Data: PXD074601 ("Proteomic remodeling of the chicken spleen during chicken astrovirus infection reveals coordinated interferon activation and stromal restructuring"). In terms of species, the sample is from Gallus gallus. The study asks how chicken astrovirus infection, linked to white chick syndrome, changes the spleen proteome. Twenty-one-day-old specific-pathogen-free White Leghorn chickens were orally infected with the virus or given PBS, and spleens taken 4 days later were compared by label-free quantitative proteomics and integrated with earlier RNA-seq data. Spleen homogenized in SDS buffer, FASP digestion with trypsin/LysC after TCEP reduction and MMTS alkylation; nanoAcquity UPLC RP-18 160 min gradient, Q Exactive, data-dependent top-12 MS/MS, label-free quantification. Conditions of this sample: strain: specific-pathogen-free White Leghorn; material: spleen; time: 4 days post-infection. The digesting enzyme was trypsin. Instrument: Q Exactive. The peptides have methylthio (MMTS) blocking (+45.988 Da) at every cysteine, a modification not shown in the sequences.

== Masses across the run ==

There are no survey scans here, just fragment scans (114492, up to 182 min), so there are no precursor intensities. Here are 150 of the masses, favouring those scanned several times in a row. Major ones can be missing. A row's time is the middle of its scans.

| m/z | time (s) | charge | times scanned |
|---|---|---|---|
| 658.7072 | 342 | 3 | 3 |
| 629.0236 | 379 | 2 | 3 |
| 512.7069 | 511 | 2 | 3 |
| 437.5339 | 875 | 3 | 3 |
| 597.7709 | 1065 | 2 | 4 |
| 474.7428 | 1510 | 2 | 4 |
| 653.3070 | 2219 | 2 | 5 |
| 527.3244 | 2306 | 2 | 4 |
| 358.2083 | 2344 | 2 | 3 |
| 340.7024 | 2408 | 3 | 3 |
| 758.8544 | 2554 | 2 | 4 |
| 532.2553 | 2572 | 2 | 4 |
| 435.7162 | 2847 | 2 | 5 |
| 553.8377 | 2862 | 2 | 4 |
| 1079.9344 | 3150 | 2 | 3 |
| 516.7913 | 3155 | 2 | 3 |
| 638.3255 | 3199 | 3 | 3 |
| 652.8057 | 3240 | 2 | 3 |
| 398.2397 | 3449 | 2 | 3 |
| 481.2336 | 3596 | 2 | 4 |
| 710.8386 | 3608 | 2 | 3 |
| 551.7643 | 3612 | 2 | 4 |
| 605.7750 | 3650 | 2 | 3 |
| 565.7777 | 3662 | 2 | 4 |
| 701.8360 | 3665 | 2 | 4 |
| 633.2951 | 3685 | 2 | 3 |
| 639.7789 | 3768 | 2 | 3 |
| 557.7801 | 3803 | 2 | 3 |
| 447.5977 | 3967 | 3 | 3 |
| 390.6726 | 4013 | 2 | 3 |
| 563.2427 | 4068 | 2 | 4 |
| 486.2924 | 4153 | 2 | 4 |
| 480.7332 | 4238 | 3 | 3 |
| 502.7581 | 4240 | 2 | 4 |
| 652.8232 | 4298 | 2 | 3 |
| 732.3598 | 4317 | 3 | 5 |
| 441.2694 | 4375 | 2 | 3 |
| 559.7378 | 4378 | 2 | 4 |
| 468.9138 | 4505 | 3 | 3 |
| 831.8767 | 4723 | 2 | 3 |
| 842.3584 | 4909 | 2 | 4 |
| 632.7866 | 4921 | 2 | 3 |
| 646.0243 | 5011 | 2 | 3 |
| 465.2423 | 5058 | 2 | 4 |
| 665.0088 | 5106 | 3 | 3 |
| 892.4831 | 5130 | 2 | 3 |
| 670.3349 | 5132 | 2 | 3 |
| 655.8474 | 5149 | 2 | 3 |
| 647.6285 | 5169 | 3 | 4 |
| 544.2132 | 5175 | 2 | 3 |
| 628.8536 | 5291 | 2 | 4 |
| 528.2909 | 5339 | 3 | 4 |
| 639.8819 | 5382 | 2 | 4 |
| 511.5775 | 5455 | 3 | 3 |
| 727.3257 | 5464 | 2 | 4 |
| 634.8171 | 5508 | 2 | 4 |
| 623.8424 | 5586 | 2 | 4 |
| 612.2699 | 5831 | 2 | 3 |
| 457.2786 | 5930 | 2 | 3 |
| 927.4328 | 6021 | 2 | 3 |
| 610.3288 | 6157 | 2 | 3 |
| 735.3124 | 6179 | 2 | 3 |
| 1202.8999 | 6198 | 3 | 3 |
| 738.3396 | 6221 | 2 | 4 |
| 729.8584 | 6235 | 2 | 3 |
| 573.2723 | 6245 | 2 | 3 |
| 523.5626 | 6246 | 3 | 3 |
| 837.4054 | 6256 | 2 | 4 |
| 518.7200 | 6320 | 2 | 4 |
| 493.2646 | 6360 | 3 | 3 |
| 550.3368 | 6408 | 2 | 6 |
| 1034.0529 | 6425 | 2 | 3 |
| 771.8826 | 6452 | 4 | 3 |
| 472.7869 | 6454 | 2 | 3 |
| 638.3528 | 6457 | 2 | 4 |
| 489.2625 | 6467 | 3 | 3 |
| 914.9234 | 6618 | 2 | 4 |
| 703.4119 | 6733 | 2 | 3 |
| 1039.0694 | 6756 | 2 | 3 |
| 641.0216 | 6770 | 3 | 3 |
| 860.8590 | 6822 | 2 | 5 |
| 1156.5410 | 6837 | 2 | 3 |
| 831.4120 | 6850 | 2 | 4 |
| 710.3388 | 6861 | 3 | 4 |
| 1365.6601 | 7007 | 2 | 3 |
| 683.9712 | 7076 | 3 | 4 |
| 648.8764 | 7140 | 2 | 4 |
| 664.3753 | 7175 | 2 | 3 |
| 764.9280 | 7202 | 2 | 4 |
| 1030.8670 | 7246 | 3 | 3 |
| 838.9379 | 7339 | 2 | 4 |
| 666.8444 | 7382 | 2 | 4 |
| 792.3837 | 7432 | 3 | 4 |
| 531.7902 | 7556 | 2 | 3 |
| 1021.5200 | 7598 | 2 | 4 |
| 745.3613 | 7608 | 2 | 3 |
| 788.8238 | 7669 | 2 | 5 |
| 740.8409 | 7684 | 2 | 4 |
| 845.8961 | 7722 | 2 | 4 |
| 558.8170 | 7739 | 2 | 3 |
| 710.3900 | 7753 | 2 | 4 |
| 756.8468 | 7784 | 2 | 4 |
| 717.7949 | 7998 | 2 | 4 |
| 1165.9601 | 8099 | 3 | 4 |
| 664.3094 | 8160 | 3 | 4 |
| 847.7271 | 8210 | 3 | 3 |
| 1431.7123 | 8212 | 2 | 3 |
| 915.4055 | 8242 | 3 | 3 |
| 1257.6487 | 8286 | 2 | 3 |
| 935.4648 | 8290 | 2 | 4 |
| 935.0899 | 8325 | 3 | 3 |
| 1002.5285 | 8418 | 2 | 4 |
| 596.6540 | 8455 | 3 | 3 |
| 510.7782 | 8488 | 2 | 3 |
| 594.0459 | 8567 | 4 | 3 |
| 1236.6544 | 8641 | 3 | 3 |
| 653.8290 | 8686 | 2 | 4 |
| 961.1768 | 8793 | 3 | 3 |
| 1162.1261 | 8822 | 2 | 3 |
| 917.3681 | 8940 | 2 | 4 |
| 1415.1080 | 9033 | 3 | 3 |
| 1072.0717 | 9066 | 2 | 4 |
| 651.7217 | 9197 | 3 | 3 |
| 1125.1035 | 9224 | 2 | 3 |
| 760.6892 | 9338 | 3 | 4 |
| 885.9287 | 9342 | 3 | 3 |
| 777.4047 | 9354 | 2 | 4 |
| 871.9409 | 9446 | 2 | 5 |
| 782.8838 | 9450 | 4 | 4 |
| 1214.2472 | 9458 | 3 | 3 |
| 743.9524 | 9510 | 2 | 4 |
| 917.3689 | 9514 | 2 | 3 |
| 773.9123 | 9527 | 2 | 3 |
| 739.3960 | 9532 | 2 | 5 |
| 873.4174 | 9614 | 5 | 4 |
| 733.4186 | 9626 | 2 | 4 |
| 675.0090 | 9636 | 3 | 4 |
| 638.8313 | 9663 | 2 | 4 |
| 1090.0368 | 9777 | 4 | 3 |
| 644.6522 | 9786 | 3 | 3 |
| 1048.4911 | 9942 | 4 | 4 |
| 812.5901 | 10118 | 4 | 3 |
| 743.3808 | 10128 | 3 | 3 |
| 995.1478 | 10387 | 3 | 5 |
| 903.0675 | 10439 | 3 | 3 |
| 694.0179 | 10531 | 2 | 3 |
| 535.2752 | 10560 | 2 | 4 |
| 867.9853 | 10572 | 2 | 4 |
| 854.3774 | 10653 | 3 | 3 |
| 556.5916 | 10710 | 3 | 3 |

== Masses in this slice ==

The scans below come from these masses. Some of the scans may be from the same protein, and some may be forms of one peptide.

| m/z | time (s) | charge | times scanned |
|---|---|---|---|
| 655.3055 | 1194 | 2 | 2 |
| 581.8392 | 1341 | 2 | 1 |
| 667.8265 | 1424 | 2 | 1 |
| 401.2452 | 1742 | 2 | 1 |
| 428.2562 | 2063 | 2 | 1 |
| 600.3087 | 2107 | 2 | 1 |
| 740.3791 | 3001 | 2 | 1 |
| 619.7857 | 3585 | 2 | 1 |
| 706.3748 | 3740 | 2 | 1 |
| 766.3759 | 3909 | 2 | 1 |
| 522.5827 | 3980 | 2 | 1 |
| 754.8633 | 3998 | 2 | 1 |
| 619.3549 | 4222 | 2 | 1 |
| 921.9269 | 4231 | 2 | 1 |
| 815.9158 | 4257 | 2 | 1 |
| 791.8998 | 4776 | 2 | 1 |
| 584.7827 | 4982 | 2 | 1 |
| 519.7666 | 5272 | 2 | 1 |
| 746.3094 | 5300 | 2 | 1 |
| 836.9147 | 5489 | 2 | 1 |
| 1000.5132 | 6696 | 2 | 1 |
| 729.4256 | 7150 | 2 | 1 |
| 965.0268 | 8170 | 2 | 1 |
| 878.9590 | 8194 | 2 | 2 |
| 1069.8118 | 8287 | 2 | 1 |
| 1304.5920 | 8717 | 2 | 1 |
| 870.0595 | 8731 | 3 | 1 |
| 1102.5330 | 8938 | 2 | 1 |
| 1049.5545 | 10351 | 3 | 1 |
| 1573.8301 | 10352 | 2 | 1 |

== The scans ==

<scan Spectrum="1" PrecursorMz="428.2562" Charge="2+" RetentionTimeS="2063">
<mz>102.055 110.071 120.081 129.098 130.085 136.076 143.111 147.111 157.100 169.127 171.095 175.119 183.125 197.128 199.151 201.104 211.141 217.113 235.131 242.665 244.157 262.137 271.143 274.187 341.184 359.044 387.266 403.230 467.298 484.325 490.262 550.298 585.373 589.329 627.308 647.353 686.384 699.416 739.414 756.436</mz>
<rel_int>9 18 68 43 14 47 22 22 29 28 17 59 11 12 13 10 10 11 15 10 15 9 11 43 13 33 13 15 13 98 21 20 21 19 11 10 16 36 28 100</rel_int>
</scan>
Peptide: VGNTPLVR
Confidence: 99%
From: Cystathionine beta-synthase (CBS, A0A8V0Y6C9)
Assigned peaks:
m/z 157.100: b(2)
m/z 175.119: y(1)
m/z 242.665: y(4)++
m/z 271.143: b(3)
m/z 274.187: y(2)
m/z 467.298: y(4)-NH3
m/z 484.325: y(4)
m/z 585.373: y(5)
m/z 699.416: y(6)
m/z 739.414: y(7)-NH3
m/z 756.436: y(7)

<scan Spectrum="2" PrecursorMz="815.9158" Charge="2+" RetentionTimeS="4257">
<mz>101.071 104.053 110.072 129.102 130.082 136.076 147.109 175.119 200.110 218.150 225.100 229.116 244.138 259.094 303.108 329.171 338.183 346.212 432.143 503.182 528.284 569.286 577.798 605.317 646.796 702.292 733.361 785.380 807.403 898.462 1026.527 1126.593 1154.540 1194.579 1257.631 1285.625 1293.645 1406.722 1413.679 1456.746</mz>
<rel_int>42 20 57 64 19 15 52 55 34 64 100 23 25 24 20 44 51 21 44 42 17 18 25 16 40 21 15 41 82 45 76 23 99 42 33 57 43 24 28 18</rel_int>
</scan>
Peptide: ERLEQELQQMQAK
Confidence: 99%
From: Nucleoprotein TPR (TPR, A0A8V0ZIK0)
Assigned peaks:
m/z 101.071: imm. Q
m/z 104.053: imm. M
m/z 129.102: y(1)-H2O
m/z 218.150: y(2)
m/z 346.212: y(3)
m/z 528.284: b(4)
m/z 569.286: b(9)-NH3++
m/z 577.798: b(9)++
m/z 605.317: y(5)
m/z 733.361: y(6)
m/z 785.380: b(6)
m/z 807.403: prec-NH3++
m/z 898.462: b(7)
m/z 1026.527: b(8)
m/z 1257.631: a(10)
m/z 1285.625: b(10)
m/z 1413.679: b(11)

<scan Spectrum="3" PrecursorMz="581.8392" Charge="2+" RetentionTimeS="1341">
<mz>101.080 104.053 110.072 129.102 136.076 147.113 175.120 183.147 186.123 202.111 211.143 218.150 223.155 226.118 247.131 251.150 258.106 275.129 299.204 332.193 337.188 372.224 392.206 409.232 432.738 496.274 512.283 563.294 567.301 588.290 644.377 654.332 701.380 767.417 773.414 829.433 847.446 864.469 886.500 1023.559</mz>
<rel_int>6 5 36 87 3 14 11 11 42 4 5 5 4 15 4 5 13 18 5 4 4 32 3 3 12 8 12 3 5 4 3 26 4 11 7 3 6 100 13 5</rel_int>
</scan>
Peptide: LGKPISASPHR
Confidence: 99%
From: Cystathionine beta-synthase (CBS, A0A8V0Y6C9)
Assigned peaks:
m/z 110.072: imm. H
m/z 175.120: y(1)
m/z 392.206: y(3)-NH3
m/z 409.232: y(3)
m/z 432.738: y(8)++
m/z 567.301: y(5)
m/z 654.332: y(6)
m/z 767.417: y(7)
m/z 847.446: y(8)-NH3
m/z 864.469: y(8)

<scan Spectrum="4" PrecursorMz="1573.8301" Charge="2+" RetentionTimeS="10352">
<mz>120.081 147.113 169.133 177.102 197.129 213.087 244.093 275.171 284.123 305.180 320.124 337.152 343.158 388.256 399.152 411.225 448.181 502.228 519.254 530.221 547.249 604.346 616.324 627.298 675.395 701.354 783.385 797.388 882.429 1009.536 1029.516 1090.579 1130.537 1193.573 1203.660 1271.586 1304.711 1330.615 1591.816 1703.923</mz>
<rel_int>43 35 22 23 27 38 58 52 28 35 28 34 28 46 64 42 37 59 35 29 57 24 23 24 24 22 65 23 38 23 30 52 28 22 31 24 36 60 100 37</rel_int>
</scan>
Peptide: GFDQVPVVDESGVILGMVTLGNMLSSLLAGK
Confidence: 90%
From: Cystathionine beta-synthase (CBS, A0A8V0Y6C9)
Assigned peaks:
m/z 120.081: imm. F
m/z 147.113: y(1)
m/z 177.102: a(2)
m/z 275.171: y(3)
m/z 320.124: b(3)
m/z 343.158: internal DQV
m/z 388.256: y(4)
m/z 411.225: internal PVVD
m/z 448.181: b(4)
m/z 519.254: a(5)
m/z 530.221: b(5)-NH3
m/z 547.249: b(5)
m/z 627.298: internal PVVDES
m/z 675.395: y(7)
m/z 1090.579: y(11)
m/z 1203.660: y(12)
m/z 1304.711: y(13)

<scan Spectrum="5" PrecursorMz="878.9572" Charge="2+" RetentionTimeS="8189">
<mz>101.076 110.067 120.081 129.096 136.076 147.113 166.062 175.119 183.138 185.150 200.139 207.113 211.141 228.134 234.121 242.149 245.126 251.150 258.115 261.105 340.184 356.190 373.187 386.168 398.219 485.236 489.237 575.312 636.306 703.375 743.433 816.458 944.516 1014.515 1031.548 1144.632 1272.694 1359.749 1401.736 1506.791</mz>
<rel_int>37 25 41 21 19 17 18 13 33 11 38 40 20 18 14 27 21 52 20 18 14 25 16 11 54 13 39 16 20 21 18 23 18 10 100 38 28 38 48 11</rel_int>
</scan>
Peptide: NLQEQISQLQSELAR
Confidence: 90%
From: Nucleoprotein TPR (TPR, A0A8V0ZIK0)
Assigned peaks:
m/z 175.119: y(1)
m/z 200.139: a(2)
m/z 228.134: b(2)
m/z 356.190: b(3)
m/z 386.168: internal QEQ
m/z 485.236: b(4)
m/z 575.312: y(5)
m/z 703.375: y(6)
m/z 816.458: y(7)
m/z 944.516: y(8)
m/z 1014.515: y(9)-NH3
m/z 1031.548: y(9)
m/z 1144.632: y(10)
m/z 1272.694: y(11)
m/z 1401.736: y(12)

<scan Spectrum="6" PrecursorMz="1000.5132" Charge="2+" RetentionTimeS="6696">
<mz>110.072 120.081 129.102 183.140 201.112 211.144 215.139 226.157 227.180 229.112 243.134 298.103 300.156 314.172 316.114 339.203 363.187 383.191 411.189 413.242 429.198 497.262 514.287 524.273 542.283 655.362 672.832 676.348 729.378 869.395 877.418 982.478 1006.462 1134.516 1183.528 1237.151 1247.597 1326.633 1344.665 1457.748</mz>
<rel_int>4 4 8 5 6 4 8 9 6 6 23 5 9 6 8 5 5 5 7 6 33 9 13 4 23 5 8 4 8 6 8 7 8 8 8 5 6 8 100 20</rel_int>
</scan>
Peptide: LEADILPLQESNAELSEK isolated at M+1
Confidence: 99%
From: Nucleoprotein TPR (TPR, A0A8V0ZIK0)
Assigned peaks:
m/z 129.102: y(1)-H2O
m/z 211.144: internal LP
m/z 215.139: a(2)
m/z 243.134: b(2)
m/z 298.103: internal EAD-H2O
m/z 300.156: internal ADI
m/z 314.172: b(3)
m/z 316.114: internal EAD
m/z 339.203: internal PLQ
m/z 363.187: y(3)
m/z 411.189: b(4)-H2O
m/z 413.242: internal ADIL
m/z 429.198: b(4)
m/z 514.287: a(5)
m/z 524.273: b(5)-H2O
m/z 542.283: b(5)
m/z 655.362: b(6)
m/z 672.832: y(12)++
m/z 676.348: y(6)
m/z 729.378: y(13)++
m/z 877.418: y(8)
m/z 1006.462: y(9)
m/z 1134.516: y(10)
m/z 1247.597: y(11)
m/z 1326.633: y(12)-H2O
m/z 1344.665: y(12)
m/z 1457.748: y(13)

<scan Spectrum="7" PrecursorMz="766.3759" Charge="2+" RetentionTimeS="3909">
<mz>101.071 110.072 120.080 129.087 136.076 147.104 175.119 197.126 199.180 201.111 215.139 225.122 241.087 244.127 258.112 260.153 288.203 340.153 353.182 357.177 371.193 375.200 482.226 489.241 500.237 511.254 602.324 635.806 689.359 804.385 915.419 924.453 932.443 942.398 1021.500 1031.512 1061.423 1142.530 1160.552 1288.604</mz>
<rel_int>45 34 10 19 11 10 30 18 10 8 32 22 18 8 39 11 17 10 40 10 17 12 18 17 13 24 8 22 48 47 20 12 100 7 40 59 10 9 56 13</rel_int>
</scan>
Peptide: ELQEVQDSLNAER isolated at M+1
Confidence: 99%
From: Nucleoprotein TPR (TPR, A0A8V0ZIK0)
Assigned peaks:
m/z 101.071: imm. Q
m/z 175.119: y(1)
m/z 215.139: a(2)
m/z 225.122: b(2)-H2O
m/z 353.182: b(3)-H2O
m/z 357.177: internal QEV
m/z 371.193: b(3)
m/z 375.200: y(3)
m/z 482.226: b(4)-H2O
m/z 489.241: y(4)
m/z 500.237: b(4)
m/z 602.324: y(5)
m/z 635.806: y(11)-H2O++
m/z 689.359: y(6)
m/z 804.385: y(7)
m/z 915.419: y(8)-NH3
m/z 932.443: y(8)
m/z 1031.512: y(9)
m/z 1142.530: y(10)-H2O
m/z 1160.552: y(10)
m/z 1288.604: y(11)

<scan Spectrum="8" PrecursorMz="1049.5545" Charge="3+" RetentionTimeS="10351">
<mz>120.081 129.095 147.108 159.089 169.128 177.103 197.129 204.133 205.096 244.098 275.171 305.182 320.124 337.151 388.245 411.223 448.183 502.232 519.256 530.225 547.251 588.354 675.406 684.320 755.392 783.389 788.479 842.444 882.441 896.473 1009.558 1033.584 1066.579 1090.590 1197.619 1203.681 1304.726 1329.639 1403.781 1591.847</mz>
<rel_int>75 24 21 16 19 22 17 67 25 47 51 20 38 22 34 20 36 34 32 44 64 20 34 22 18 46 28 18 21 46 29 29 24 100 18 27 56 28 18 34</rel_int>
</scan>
The same neutral mass as scan 4, in a different charge state and at about the same time. The peaks in common include scan 4's b(3), b(4), b(5), y(3), y(7), y(11), y(12) and y(13).
Peptide: GFDQVPVVDESGVILGMVTLGNMLSSLLAGK
Confidence: 99%
From: Cystathionine beta-synthase (CBS, A0A8V0Y6C9)
Assigned peaks:
m/z 120.081: imm. F
m/z 177.103: a(2)
m/z 197.129: internal VP
m/z 204.133: y(2)
m/z 205.096: b(2)
m/z 275.171: y(3)
m/z 320.124: b(3)
m/z 411.223: internal PVVD
m/z 448.183: b(4)
m/z 519.256: a(5)
m/z 530.225: b(5)-NH3
m/z 547.251: b(5)
m/z 675.406: y(7)
m/z 788.479: y(8)
m/z 842.444: b(8)
m/z 1033.584: y(10)
m/z 1090.590: y(11)
m/z 1203.681: y(12)
m/z 1304.726: y(13)
m/z 1329.639: b(13)
m/z 1403.781: y(14)
m/z 1591.847: y(16)

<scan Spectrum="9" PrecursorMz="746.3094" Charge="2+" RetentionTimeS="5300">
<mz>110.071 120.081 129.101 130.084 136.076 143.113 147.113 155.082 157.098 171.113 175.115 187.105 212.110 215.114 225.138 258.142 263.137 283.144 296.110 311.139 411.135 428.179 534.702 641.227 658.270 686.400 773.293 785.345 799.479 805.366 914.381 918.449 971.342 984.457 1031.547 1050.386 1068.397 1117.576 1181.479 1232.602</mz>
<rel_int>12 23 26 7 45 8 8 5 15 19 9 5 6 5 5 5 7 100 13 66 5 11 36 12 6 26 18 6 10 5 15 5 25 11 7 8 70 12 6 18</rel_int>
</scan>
Peptide: YFLPGGTDTEDCK
Confidence: 99%
From: Cystathionine beta-synthase (CBS, A0A8V0Y6C9)
Assigned peaks:
m/z 120.081: imm. F
m/z 129.101: y(1)-H2O
m/z 136.076: imm. Y
m/z 147.113: y(1)
m/z 155.082: internal PG
m/z 283.144: a(2)
m/z 296.110: y(2)
m/z 311.139: b(2)
m/z 411.135: y(3)
m/z 428.179: internal PGGTD
m/z 534.702: y(10)++
m/z 641.227: y(5)
m/z 971.342: y(9)
m/z 1050.386: y(10)-H2O
m/z 1068.397: y(10)
m/z 1181.479: y(11)

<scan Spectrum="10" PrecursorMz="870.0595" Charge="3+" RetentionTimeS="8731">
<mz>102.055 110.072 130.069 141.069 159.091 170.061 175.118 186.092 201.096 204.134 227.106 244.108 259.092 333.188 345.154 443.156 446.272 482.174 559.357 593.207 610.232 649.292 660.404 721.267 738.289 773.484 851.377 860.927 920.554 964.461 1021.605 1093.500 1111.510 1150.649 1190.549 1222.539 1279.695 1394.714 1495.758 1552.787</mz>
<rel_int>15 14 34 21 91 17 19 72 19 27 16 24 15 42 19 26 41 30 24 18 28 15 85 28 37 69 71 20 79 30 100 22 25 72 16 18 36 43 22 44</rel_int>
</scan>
Peptide: NASNPLTHYDTTAEEILQQCEGK
Confidence: 90%
From: Cystathionine beta-synthase (CBS, A0A8V0Y6C9)
Assigned peaks:
m/z 102.055: imm. E
m/z 110.072: imm. H
m/z 204.134: y(2)
m/z 482.174: y(4)
m/z 593.207: y(5)-NH3
m/z 610.232: y(5)
m/z 649.292: b(12)-H2O++
m/z 721.267: y(6)-NH3
m/z 738.289: y(6)
m/z 851.377: y(7)
m/z 964.461: y(8)
m/z 1093.500: y(9)
m/z 1111.510: y(19)++
m/z 1222.539: y(10)
Likely interfering peptide: WGTDEETFITILGTR (2+), giving y(1) 175.118, b(2) 244.108, y(3) 333.188, b(3) 345.154, y(4) 446.272, y(5) 559.357, y(6) 660.404, y(7) 773.484, y(8) 920.554, y(9) 1021.605, y(10) 1150.649, y(11) 1279.695, y(12) 1394.714, y(13) 1495.758, y(14) 1552.787

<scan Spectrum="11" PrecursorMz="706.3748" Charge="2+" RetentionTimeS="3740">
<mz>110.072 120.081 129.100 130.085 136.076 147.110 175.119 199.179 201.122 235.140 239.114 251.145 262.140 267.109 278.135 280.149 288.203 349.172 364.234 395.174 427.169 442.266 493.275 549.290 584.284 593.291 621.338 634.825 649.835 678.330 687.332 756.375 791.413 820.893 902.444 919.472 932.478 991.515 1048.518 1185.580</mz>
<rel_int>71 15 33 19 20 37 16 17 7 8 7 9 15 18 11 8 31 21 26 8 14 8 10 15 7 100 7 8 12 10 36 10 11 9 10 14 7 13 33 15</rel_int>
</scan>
Peptide: LLHEQLESLSDK
Confidence: 99%
From: Nucleoprotein TPR (TPR, A0A8V0ZIK0)
Assigned peaks:
m/z 110.072: imm. H
m/z 130.085: y(1)-NH3
m/z 147.110: y(1)
m/z 199.179: a(2)
m/z 201.122: internal SL
m/z 239.114: internal HE-CO
m/z 262.140: y(2)
m/z 267.109: internal HE
m/z 349.172: y(3)
m/z 364.234: b(3)
m/z 493.275: b(4)
m/z 549.290: y(5)
m/z 584.284: y(10)-H2O++
m/z 593.291: y(10)++
m/z 621.338: b(5)
m/z 649.835: y(11)++
m/z 678.330: y(6)
m/z 791.413: y(7)
m/z 902.444: y(8)-NH3
m/z 919.472: y(8)
m/z 932.478: b(8)-H2O
m/z 1048.518: y(9)
m/z 1185.580: y(10)

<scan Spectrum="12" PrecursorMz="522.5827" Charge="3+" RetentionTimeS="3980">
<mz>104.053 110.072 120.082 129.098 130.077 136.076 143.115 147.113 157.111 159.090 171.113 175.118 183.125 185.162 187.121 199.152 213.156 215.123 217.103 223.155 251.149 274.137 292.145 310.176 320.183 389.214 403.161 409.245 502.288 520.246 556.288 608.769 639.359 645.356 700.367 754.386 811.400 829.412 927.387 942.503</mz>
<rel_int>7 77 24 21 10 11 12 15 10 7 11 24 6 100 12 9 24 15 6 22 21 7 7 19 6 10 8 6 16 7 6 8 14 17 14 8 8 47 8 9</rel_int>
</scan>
Peptide: HLVDESMDHLVDR
Confidence: 99%
From: Nucleoporin NUP188 (NUP188, A0A8V1A9R3)
Assigned peaks:
m/z 104.053: imm. M
m/z 110.072: imm. H
m/z 175.118: y(1)
m/z 223.155: a(2)
m/z 251.149: b(2)
m/z 320.183: y(5)++
m/z 389.214: y(3)
m/z 502.288: y(4)
m/z 608.769: y(10)++
m/z 639.359: y(5)
m/z 754.386: y(6)
m/z 927.387: b(8)

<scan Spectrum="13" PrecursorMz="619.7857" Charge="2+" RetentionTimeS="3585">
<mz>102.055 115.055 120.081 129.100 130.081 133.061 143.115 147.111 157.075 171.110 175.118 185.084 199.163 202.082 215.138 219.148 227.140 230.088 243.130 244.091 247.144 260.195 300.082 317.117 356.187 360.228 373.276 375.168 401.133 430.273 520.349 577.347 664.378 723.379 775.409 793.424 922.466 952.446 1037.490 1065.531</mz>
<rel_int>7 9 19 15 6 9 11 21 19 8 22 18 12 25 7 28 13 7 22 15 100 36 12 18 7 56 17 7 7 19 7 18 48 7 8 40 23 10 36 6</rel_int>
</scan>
Peptide: SNDEESFALAR
Confidence: 99%
From: Cystathionine beta-synthase (CBS, A0A8V0Y6C9)
Assigned peaks:
m/z 102.055: imm. E
m/z 120.081: imm. F
m/z 175.118: y(1)
m/z 202.082: b(2)
m/z 300.082: b(3)-NH3
m/z 430.273: y(4)
m/z 577.347: y(5)
m/z 664.378: y(6)
m/z 775.409: y(7)-H2O
m/z 793.424: y(7)
m/z 922.466: y(8)
m/z 1037.490: y(9)

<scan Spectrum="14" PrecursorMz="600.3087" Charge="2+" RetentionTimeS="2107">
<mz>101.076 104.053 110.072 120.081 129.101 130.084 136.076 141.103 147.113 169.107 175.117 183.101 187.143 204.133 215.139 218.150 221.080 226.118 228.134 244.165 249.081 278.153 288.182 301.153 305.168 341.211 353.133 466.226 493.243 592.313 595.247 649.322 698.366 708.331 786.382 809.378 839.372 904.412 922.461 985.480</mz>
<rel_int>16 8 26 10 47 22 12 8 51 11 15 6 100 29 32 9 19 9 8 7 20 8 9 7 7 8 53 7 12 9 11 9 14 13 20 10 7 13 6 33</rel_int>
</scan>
Peptide: TIAQHEELMK
Confidence: 99%
From: Nucleoprotein TPR (TPR, A0A8V0ZIK0)
Assigned peaks:
m/z 104.053: imm. M
m/z 110.072: imm. H
m/z 129.101: y(1)-H2O
m/z 147.113: y(1)
m/z 187.143: a(2)
m/z 215.139: b(2)
m/z 278.153: y(2)
m/z 493.243: y(8)++
m/z 649.322: y(5)
m/z 786.382: y(6)
m/z 809.378: b(7)
m/z 922.461: b(8)
m/z 985.480: y(8)

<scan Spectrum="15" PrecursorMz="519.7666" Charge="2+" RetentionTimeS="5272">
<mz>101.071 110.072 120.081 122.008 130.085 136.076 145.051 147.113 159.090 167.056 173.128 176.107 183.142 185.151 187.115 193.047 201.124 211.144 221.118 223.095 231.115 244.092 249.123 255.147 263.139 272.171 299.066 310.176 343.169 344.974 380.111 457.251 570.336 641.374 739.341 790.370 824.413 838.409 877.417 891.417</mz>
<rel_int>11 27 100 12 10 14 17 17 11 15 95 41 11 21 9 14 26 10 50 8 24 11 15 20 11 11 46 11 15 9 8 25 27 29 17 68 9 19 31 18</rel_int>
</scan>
Peptide: SLVDQWYK
Confidence: 99%
From: Cystathionine beta-synthase (CBS, A0A8V0Y6C9)
Assigned peaks:
m/z 101.071: imm. Q
m/z 130.085: y(1)-NH3
m/z 136.076: imm. Y
m/z 147.113: y(1)
m/z 159.090: imm. W
m/z 173.128: a(2)
m/z 201.124: b(2)
m/z 310.176: y(2)
m/z 739.341: y(5)
m/z 838.409: y(6)

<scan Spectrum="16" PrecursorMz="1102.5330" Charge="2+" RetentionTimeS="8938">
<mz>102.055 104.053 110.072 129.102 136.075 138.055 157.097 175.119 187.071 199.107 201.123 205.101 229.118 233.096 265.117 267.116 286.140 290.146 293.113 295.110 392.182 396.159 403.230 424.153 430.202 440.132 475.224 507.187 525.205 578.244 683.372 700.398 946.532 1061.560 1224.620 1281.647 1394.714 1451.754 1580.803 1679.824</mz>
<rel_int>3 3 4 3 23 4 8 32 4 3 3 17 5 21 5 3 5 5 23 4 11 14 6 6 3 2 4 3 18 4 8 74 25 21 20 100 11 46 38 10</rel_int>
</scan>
Peptide: TMYEVEGIGYDFVPTVLDR
Confidence: 99%
From: Cystathionine beta-synthase (CBS, A0A8V0Y6C9)
Assigned peaks:
m/z 102.055: imm. E
m/z 104.053: imm. M
m/z 136.075: imm. Y
m/z 175.119: y(1)
m/z 187.071: internal EG
m/z 199.107: internal PT
m/z 201.123: internal TV
m/z 205.101: a(2)
m/z 229.118: internal EV
m/z 233.096: b(2)
m/z 265.117: internal YE-CO
m/z 267.116: internal MY-CO
m/z 286.140: internal VEG
m/z 290.146: y(2)
m/z 293.113: internal YE
m/z 295.110: internal MY
m/z 392.182: internal YEV
m/z 396.159: b(3)
m/z 403.230: y(3)
m/z 424.153: internal MYE
m/z 507.187: b(4)-H2O
m/z 525.205: b(4)
m/z 683.372: y(6)-NH3
m/z 700.398: y(6)
m/z 946.532: y(8)
m/z 1061.560: y(9)
m/z 1224.620: y(10)
m/z 1281.647: y(11)
m/z 1451.754: y(13)
m/z 1580.803: y(14)

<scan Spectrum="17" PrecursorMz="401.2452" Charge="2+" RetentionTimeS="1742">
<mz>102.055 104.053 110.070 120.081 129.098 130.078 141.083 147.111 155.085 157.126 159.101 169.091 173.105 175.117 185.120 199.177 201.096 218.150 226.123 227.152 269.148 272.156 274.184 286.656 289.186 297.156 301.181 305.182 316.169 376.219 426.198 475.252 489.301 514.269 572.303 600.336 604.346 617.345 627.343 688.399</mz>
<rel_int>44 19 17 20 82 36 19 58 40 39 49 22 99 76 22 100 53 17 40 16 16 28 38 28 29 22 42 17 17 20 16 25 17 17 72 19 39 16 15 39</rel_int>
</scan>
Peptide: IAQLAGTK
Confidence: 90%
From: Nucleoprotein TPR (TPR, A0A8V0ZIK0)
Assigned peaks:
m/z 147.111: y(1)
m/z 305.182: y(3)
m/z 376.219: y(4)
m/z 489.301: y(5)
m/z 600.336: y(6)-NH3
m/z 688.399: y(7)

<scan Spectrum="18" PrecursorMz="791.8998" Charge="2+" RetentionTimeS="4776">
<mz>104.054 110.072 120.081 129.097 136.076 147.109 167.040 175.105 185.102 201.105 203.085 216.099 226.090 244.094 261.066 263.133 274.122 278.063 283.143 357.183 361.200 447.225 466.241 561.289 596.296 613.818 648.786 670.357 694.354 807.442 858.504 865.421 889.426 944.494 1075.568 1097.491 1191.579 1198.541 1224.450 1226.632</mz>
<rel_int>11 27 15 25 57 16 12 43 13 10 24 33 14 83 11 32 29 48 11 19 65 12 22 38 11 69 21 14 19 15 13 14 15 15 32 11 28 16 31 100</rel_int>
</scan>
Peptide: NEIPNAHILDQYR
Confidence: 99%
From: Cystathionine beta-synthase (CBS, A0A8V0Y6C9)
Assigned peaks:
m/z 110.072: imm. H
m/z 136.076: imm. Y
m/z 216.099: a(2)
m/z 244.094: b(2)
m/z 283.143: internal PNA
m/z 357.183: b(3)
m/z 466.241: y(3)
m/z 613.818: y(10)++
m/z 670.357: y(11)++
m/z 694.354: y(5)
m/z 807.442: y(6)
m/z 944.494: y(7)
m/z 1226.632: y(10)

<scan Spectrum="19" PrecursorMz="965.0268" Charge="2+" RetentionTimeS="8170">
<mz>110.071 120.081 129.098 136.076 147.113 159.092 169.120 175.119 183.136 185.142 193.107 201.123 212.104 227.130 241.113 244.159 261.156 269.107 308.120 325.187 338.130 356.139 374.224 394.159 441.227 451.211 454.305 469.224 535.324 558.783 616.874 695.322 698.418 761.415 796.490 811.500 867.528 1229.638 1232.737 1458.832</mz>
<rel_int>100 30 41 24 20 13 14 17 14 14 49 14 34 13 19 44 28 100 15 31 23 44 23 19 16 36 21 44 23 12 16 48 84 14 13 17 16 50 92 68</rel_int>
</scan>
Peptide: HMSLPEPPNILPNILNK isolated at M+2
Confidence: 99%
From: Cystathionine beta-synthase (CBS, A0A8V0Y6C9)
Assigned peaks:
m/z 110.071: imm. H
m/z 147.113: y(1)
m/z 201.123: internal SL
m/z 212.104: internal PN
m/z 241.113: a(2)
m/z 261.156: y(2)
m/z 269.107: b(2)
m/z 325.187: internal PNI
m/z 338.130: b(3)-H2O
m/z 356.139: b(3)
m/z 441.227: a(4)
m/z 451.211: b(4)-H2O
m/z 469.224: b(4)
m/z 535.324: internal PPNIL
m/z 558.783: b(10)++
m/z 616.874: y(11)++
m/z 695.322: b(6)
m/z 698.418: y(6)
m/z 811.500: y(7)
m/z 1229.638: b(11)
m/z 1232.737: y(11)
m/z 1458.832: y(13)

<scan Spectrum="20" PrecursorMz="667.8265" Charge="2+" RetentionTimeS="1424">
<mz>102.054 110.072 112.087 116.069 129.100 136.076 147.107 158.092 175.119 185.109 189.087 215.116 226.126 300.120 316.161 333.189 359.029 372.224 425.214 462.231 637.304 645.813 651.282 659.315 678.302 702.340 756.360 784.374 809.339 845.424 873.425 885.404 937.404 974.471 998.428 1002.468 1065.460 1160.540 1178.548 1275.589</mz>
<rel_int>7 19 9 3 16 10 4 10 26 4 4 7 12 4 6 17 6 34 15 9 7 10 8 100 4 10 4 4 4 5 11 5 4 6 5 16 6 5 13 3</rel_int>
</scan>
Peptide: RIQQMSEETGR
Confidence: 99%
From: Nucleoprotein TPR (TPR, A0A8V0ZIK0)
Assigned peaks:
m/z 102.054: imm. E
m/z 112.087: imm. R-NH3
m/z 158.092: y(1)-NH3
m/z 175.119: y(1)
m/z 215.116: y(2)-NH3
m/z 316.161: y(3)-NH3
m/z 333.189: y(3)
m/z 462.231: y(4)
m/z 659.315: prec-NH3++
m/z 678.302: y(6)
m/z 809.339: y(7)
m/z 845.424: a(7)
m/z 873.425: b(7)
m/z 937.404: y(8)
m/z 974.471: a(8)
m/z 1002.468: b(8)
m/z 1065.460: y(9)
m/z 1160.540: b(10)
m/z 1178.548: y(10)

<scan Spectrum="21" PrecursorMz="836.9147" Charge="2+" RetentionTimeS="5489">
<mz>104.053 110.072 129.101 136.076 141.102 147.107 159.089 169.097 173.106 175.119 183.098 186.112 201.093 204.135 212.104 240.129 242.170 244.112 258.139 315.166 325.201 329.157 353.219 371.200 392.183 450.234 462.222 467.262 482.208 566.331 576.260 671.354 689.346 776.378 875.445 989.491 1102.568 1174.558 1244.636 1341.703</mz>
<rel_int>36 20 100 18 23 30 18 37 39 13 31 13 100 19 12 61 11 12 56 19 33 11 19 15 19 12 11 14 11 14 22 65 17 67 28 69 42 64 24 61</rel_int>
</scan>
Peptide: EAMPAALNVSLNEEGK
Confidence: 99%
From: Nucleoprotein TPR (TPR, A0A8V0ZIK0)
Assigned peaks:
m/z 104.053: imm. M
m/z 129.101: y(1)-H2O
m/z 204.135: y(2)
m/z 315.166: y(3)-H2O
m/z 353.219: internal PAAL
m/z 462.222: y(4)
m/z 467.262: internal PAALN
m/z 482.208: b(5)-H2O
m/z 566.331: internal PAALNV
m/z 576.260: y(5)
m/z 671.354: y(13)++
m/z 689.346: y(6)
m/z 776.378: y(7)
m/z 875.445: y(8)
m/z 989.491: y(9)
m/z 1102.568: y(10)
m/z 1244.636: y(12)
m/z 1341.703: y(13)

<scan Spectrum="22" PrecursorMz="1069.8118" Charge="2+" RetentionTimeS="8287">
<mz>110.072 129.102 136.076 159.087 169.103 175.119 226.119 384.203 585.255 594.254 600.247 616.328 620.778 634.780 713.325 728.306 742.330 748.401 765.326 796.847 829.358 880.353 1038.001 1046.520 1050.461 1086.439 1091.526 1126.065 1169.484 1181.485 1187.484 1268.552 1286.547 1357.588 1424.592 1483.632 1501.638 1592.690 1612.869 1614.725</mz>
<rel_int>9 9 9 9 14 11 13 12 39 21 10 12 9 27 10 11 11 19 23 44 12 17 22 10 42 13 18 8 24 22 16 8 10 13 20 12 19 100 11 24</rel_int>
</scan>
Peptide: no confident match

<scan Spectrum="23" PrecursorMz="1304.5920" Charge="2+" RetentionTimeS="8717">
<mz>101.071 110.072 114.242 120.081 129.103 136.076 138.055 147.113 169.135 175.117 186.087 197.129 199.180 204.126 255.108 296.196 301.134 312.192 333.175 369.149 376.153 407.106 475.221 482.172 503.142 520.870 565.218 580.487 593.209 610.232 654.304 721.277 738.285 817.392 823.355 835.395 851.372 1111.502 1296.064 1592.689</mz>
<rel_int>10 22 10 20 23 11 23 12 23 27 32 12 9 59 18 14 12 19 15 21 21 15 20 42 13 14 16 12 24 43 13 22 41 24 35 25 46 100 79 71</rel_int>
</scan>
The same neutral mass as scan 10, at another charge and at about the same time. Recurring here: scan 10's y(4), y(5), y(6), y(7) and y(19)++.
Peptide: NASNPLTHYDTTAEEILQQCEGK
Confidence: 90%
From: Cystathionine beta-synthase (CBS, A0A8V0Y6C9)
Assigned peaks:
m/z 101.071: imm. Q
m/z 110.072: imm. H
m/z 129.103: y(1)-H2O
m/z 136.076: imm. Y
m/z 147.113: y(1)
m/z 186.087: b(2)
m/z 255.108: b(3)-H2O
m/z 312.192: internal PLT
m/z 333.175: y(3)
m/z 369.149: b(4)-H2O
m/z 407.106: internal QCE
m/z 482.172: y(4)
m/z 593.209: y(5)-NH3
m/z 610.232: y(5)
m/z 738.285: y(6)
m/z 817.392: b(8)-H2O
m/z 835.395: b(8)
m/z 851.372: y(7)
m/z 1111.502: y(19)++
m/z 1296.064: prec-NH3++
m/z 1592.689: y(14)-H2O

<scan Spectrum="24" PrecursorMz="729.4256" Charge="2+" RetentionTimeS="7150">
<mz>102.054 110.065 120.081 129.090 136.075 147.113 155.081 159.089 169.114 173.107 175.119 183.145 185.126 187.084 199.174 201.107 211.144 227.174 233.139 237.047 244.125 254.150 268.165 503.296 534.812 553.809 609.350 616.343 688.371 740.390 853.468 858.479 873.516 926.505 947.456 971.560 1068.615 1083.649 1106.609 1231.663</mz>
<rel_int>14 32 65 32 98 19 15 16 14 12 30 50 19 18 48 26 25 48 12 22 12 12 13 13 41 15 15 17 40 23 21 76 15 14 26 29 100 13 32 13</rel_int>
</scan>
Peptide: LLYPLGLGQTNLR
Confidence: 99%
From: Nucleoporin NUP188 (NUP188, A0A8V1A9R3)
Assigned peaks:
m/z 136.075: imm. Y
m/z 175.119: y(1)
m/z 211.144: internal PL
m/z 227.174: b(2)
m/z 268.165: internal PLG
m/z 503.296: y(4)
m/z 534.812: y(10)++
m/z 616.343: y(11)++
m/z 688.371: y(6)
m/z 858.479: y(8)
m/z 971.560: y(9)
m/z 1068.615: y(10)
m/z 1231.663: y(11)

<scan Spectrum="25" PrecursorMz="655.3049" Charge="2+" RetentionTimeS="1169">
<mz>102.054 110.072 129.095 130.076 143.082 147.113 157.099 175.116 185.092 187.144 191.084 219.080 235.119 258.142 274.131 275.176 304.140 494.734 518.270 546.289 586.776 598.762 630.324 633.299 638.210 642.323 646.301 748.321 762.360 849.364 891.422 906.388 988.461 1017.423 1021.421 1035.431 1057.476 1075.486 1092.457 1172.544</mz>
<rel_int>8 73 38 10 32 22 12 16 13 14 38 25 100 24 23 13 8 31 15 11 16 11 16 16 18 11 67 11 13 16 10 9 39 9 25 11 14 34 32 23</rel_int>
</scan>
Peptide: HPSPESEAAEQK
Confidence: 99%
From: Nucleoporin NUP188 (NUP188, A0A8V1A9R3)
Assigned peaks:
m/z 102.054: imm. E
m/z 110.072: imm. H
m/z 143.082: internal AA
m/z 147.113: y(1)
m/z 157.099: internal PS-CO
m/z 185.092: internal PS
m/z 235.119: b(2)
m/z 258.142: y(2)-NH3
m/z 304.140: b(3)-H2O
m/z 494.734: y(9)++
m/z 546.289: y(5)
m/z 586.776: y(11)++
m/z 646.301: prec-H2O++
m/z 762.360: y(7)
m/z 906.388: b(9)
m/z 988.461: y(9)
m/z 1017.423: b(10)-H2O
m/z 1035.431: b(10)
m/z 1057.476: y(10)-H2O
m/z 1075.486: y(10)
m/z 1172.544: y(11)

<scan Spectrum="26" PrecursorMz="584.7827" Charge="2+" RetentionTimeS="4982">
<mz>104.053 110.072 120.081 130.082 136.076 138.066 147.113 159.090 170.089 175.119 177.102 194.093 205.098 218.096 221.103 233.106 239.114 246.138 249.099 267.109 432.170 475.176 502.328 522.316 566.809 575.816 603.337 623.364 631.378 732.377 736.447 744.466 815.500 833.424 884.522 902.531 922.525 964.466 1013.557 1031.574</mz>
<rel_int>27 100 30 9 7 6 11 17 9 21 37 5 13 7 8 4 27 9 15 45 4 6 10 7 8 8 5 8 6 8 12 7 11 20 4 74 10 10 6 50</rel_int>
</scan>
Peptide: GFMTEEDLVK
Confidence: 99%
From: Cystathionine beta-synthase (CBS, A0A8V0Y6C9)
Assigned peaks:
m/z 104.053: imm. M
m/z 120.081: imm. F
m/z 147.113: y(1)
m/z 177.102: a(2)
m/z 205.098: b(2)
m/z 603.337: y(5)
m/z 732.377: y(6)
m/z 833.424: y(7)
m/z 964.466: y(8)

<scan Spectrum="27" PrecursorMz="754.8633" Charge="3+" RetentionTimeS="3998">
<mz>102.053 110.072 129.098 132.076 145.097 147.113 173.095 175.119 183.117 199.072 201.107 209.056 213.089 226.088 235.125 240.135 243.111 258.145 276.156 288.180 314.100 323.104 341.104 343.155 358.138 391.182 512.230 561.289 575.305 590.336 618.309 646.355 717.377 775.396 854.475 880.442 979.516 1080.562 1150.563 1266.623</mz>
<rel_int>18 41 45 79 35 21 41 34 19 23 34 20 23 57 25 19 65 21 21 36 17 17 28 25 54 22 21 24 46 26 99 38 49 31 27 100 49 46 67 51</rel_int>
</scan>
Peptide: no confident match
A peptide near this m/z would explain some peaks: NQDATVYVGGLDEK (2+), giving y(1) 147.113, b(2) 243.111, y(2) 276.156, b(3) 358.138, y(3) 391.182, y(5) 561.289, y(6) 618.309, y(7) 717.377, y(8) 880.442, y(9) 979.516, y(10) 1080.562, y(12) 1266.623

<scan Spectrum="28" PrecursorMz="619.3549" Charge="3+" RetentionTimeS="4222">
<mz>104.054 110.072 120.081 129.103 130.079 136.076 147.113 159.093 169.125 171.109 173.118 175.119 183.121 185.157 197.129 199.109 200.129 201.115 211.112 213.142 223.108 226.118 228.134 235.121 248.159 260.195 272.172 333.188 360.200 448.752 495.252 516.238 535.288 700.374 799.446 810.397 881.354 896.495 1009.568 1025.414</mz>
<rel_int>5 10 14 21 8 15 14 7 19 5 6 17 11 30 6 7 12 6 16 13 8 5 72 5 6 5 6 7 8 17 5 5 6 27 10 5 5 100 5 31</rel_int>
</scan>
Peptide: none found

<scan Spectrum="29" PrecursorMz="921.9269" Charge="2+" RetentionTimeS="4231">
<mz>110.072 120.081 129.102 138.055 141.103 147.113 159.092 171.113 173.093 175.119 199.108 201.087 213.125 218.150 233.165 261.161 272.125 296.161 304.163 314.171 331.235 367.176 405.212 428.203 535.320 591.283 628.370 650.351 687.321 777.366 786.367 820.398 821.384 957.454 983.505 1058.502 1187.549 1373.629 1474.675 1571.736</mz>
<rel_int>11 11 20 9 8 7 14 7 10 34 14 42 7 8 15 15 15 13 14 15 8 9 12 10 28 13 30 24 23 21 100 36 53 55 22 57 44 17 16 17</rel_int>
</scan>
Peptide: AEAPTWETHGNLMTER
Confidence: 99%
From: Nucleoporin NUP188 (NUP188, A0A8V1A9R3)
Assigned peaks:
m/z 110.072: imm. H
m/z 159.092: imm. W
m/z 171.113: internal PT-CO
m/z 173.093: a(2)
m/z 175.119: y(1)
m/z 199.108: internal PT
m/z 201.087: b(2)
m/z 272.125: b(3)
m/z 304.163: y(2)
m/z 405.212: y(3)
m/z 687.321: y(11)++
m/z 777.366: y(13)-H2O++
m/z 786.367: y(13)++
m/z 820.398: y(7)
m/z 957.454: y(8)
m/z 1058.502: y(9)
m/z 1187.549: y(10)
m/z 1373.629: y(11)
m/z 1474.675: y(12)
m/z 1571.736: y(13)

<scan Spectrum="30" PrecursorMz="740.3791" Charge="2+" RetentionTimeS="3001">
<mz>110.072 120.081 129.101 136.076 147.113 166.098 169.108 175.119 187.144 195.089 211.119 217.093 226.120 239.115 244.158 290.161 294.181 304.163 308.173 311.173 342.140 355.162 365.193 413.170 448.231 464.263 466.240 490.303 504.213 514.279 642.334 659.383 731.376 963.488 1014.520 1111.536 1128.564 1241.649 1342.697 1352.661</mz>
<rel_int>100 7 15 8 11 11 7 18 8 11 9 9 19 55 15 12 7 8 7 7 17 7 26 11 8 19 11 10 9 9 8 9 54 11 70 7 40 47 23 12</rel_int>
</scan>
Peptide: HTINPEESANVIR
Confidence: 99%
From: Nucleoporin NUP188 (NUP188, A0A8V1A9R3)
Assigned peaks:
m/z 110.072: imm. H
m/z 175.119: y(1)
m/z 211.119: a(2)
m/z 239.115: b(2)
m/z 448.231: b(4)-H2O
m/z 466.240: b(4)
m/z 659.383: y(6)
m/z 731.376: prec-H2O++
m/z 1014.520: y(9)
m/z 1111.536: y(10)-NH3
m/z 1128.564: y(10)
m/z 1241.649: y(11)
m/z 1342.697: y(12)

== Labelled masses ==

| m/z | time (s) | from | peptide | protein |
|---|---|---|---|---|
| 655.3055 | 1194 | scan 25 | HPSPESEAAEQK | NUP188 |
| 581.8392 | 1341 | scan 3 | LGKPISASPHR | CBS |
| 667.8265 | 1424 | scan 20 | RIQQMSEETGR | TPR |
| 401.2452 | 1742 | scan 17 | IAQLAGTK | TPR |
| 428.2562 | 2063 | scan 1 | VGNTPLVR | CBS |
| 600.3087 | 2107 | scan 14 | TIAQHEELMK | TPR |
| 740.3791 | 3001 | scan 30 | HTINPEESANVIR | NUP188 |
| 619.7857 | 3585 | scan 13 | SNDEESFALAR | CBS |
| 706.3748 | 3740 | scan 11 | LLHEQLESLSDK | TPR |
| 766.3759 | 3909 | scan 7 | ELQEVQDSLNAER isolated at M+1 | TPR |
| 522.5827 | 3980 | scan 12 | HLVDESMDHLVDR | NUP188 |
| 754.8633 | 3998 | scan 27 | unknown | - |
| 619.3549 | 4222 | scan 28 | unknown | - |
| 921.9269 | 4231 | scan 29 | AEAPTWETHGNLMTER | NUP188 |
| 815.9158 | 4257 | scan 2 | ERLEQELQQMQAK | TPR |
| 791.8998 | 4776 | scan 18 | NEIPNAHILDQYR | CBS |
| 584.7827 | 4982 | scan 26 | GFMTEEDLVK | CBS |
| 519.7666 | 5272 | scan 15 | SLVDQWYK | CBS |
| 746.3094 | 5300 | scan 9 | YFLPGGTDTEDCK | CBS |
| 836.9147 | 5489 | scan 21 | EAMPAALNVSLNEEGK | TPR |
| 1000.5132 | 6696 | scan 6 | LEADILPLQESNAELSEK isolated at M+1 | TPR |
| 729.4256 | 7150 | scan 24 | LLYPLGLGQTNLR | NUP188 |
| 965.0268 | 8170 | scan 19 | HMSLPEPPNILPNILNK isolated at M+2 | CBS |
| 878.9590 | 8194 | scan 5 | NLQEQISQLQSELAR | TPR |
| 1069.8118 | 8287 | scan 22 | unknown | - |
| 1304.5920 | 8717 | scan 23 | NASNPLTHYDTTAEEILQQCEGK | CBS |
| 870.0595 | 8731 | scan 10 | NASNPLTHYDTTAEEILQQCEGK | CBS |
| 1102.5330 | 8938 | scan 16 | TMYEVEGIGYDFVPTVLDR | CBS |
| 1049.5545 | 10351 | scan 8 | GFDQVPVVDESGVILGMVTLGNMLSSLLAGK | CBS |
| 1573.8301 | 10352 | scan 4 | GFDQVPVVDESGVILGMVTLGNMLSSLLAGK | CBS |

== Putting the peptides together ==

- Scans 1, 3, 4, 8, 9, 10, 13, 15, 16, 18, 19, 23 and 26: 11 peptides of Cystathionine beta-synthase (CBS, A0A8V0Y6C9). These scans cover residues 51-63, 84-119, 240-275, 327-364, 423-432 and 469-499 of its 580 residues.
- Scans 2, 5, 6, 7, 11, 14, 17, 20 and 21: 9 peptides of Nucleoprotein TPR (TPR, A0A8V0ZIK0). These scans cover residues 1247-1258, 1265-1280, 1323-1335, 1344-1353, 1373-1385, 1389-1406, 1456-1466, 1603-1617 and 1654-1661 of its 2454 residues.
- Scans 12, 24, 25, 29 and 30: 5 peptides of Nucleoporin NUP188 (NUP188, A0A8V1A9R3). These scans cover residues 181-196, 250-262, 329-341, 499-511 and 1554-1565 of its 1766 residues.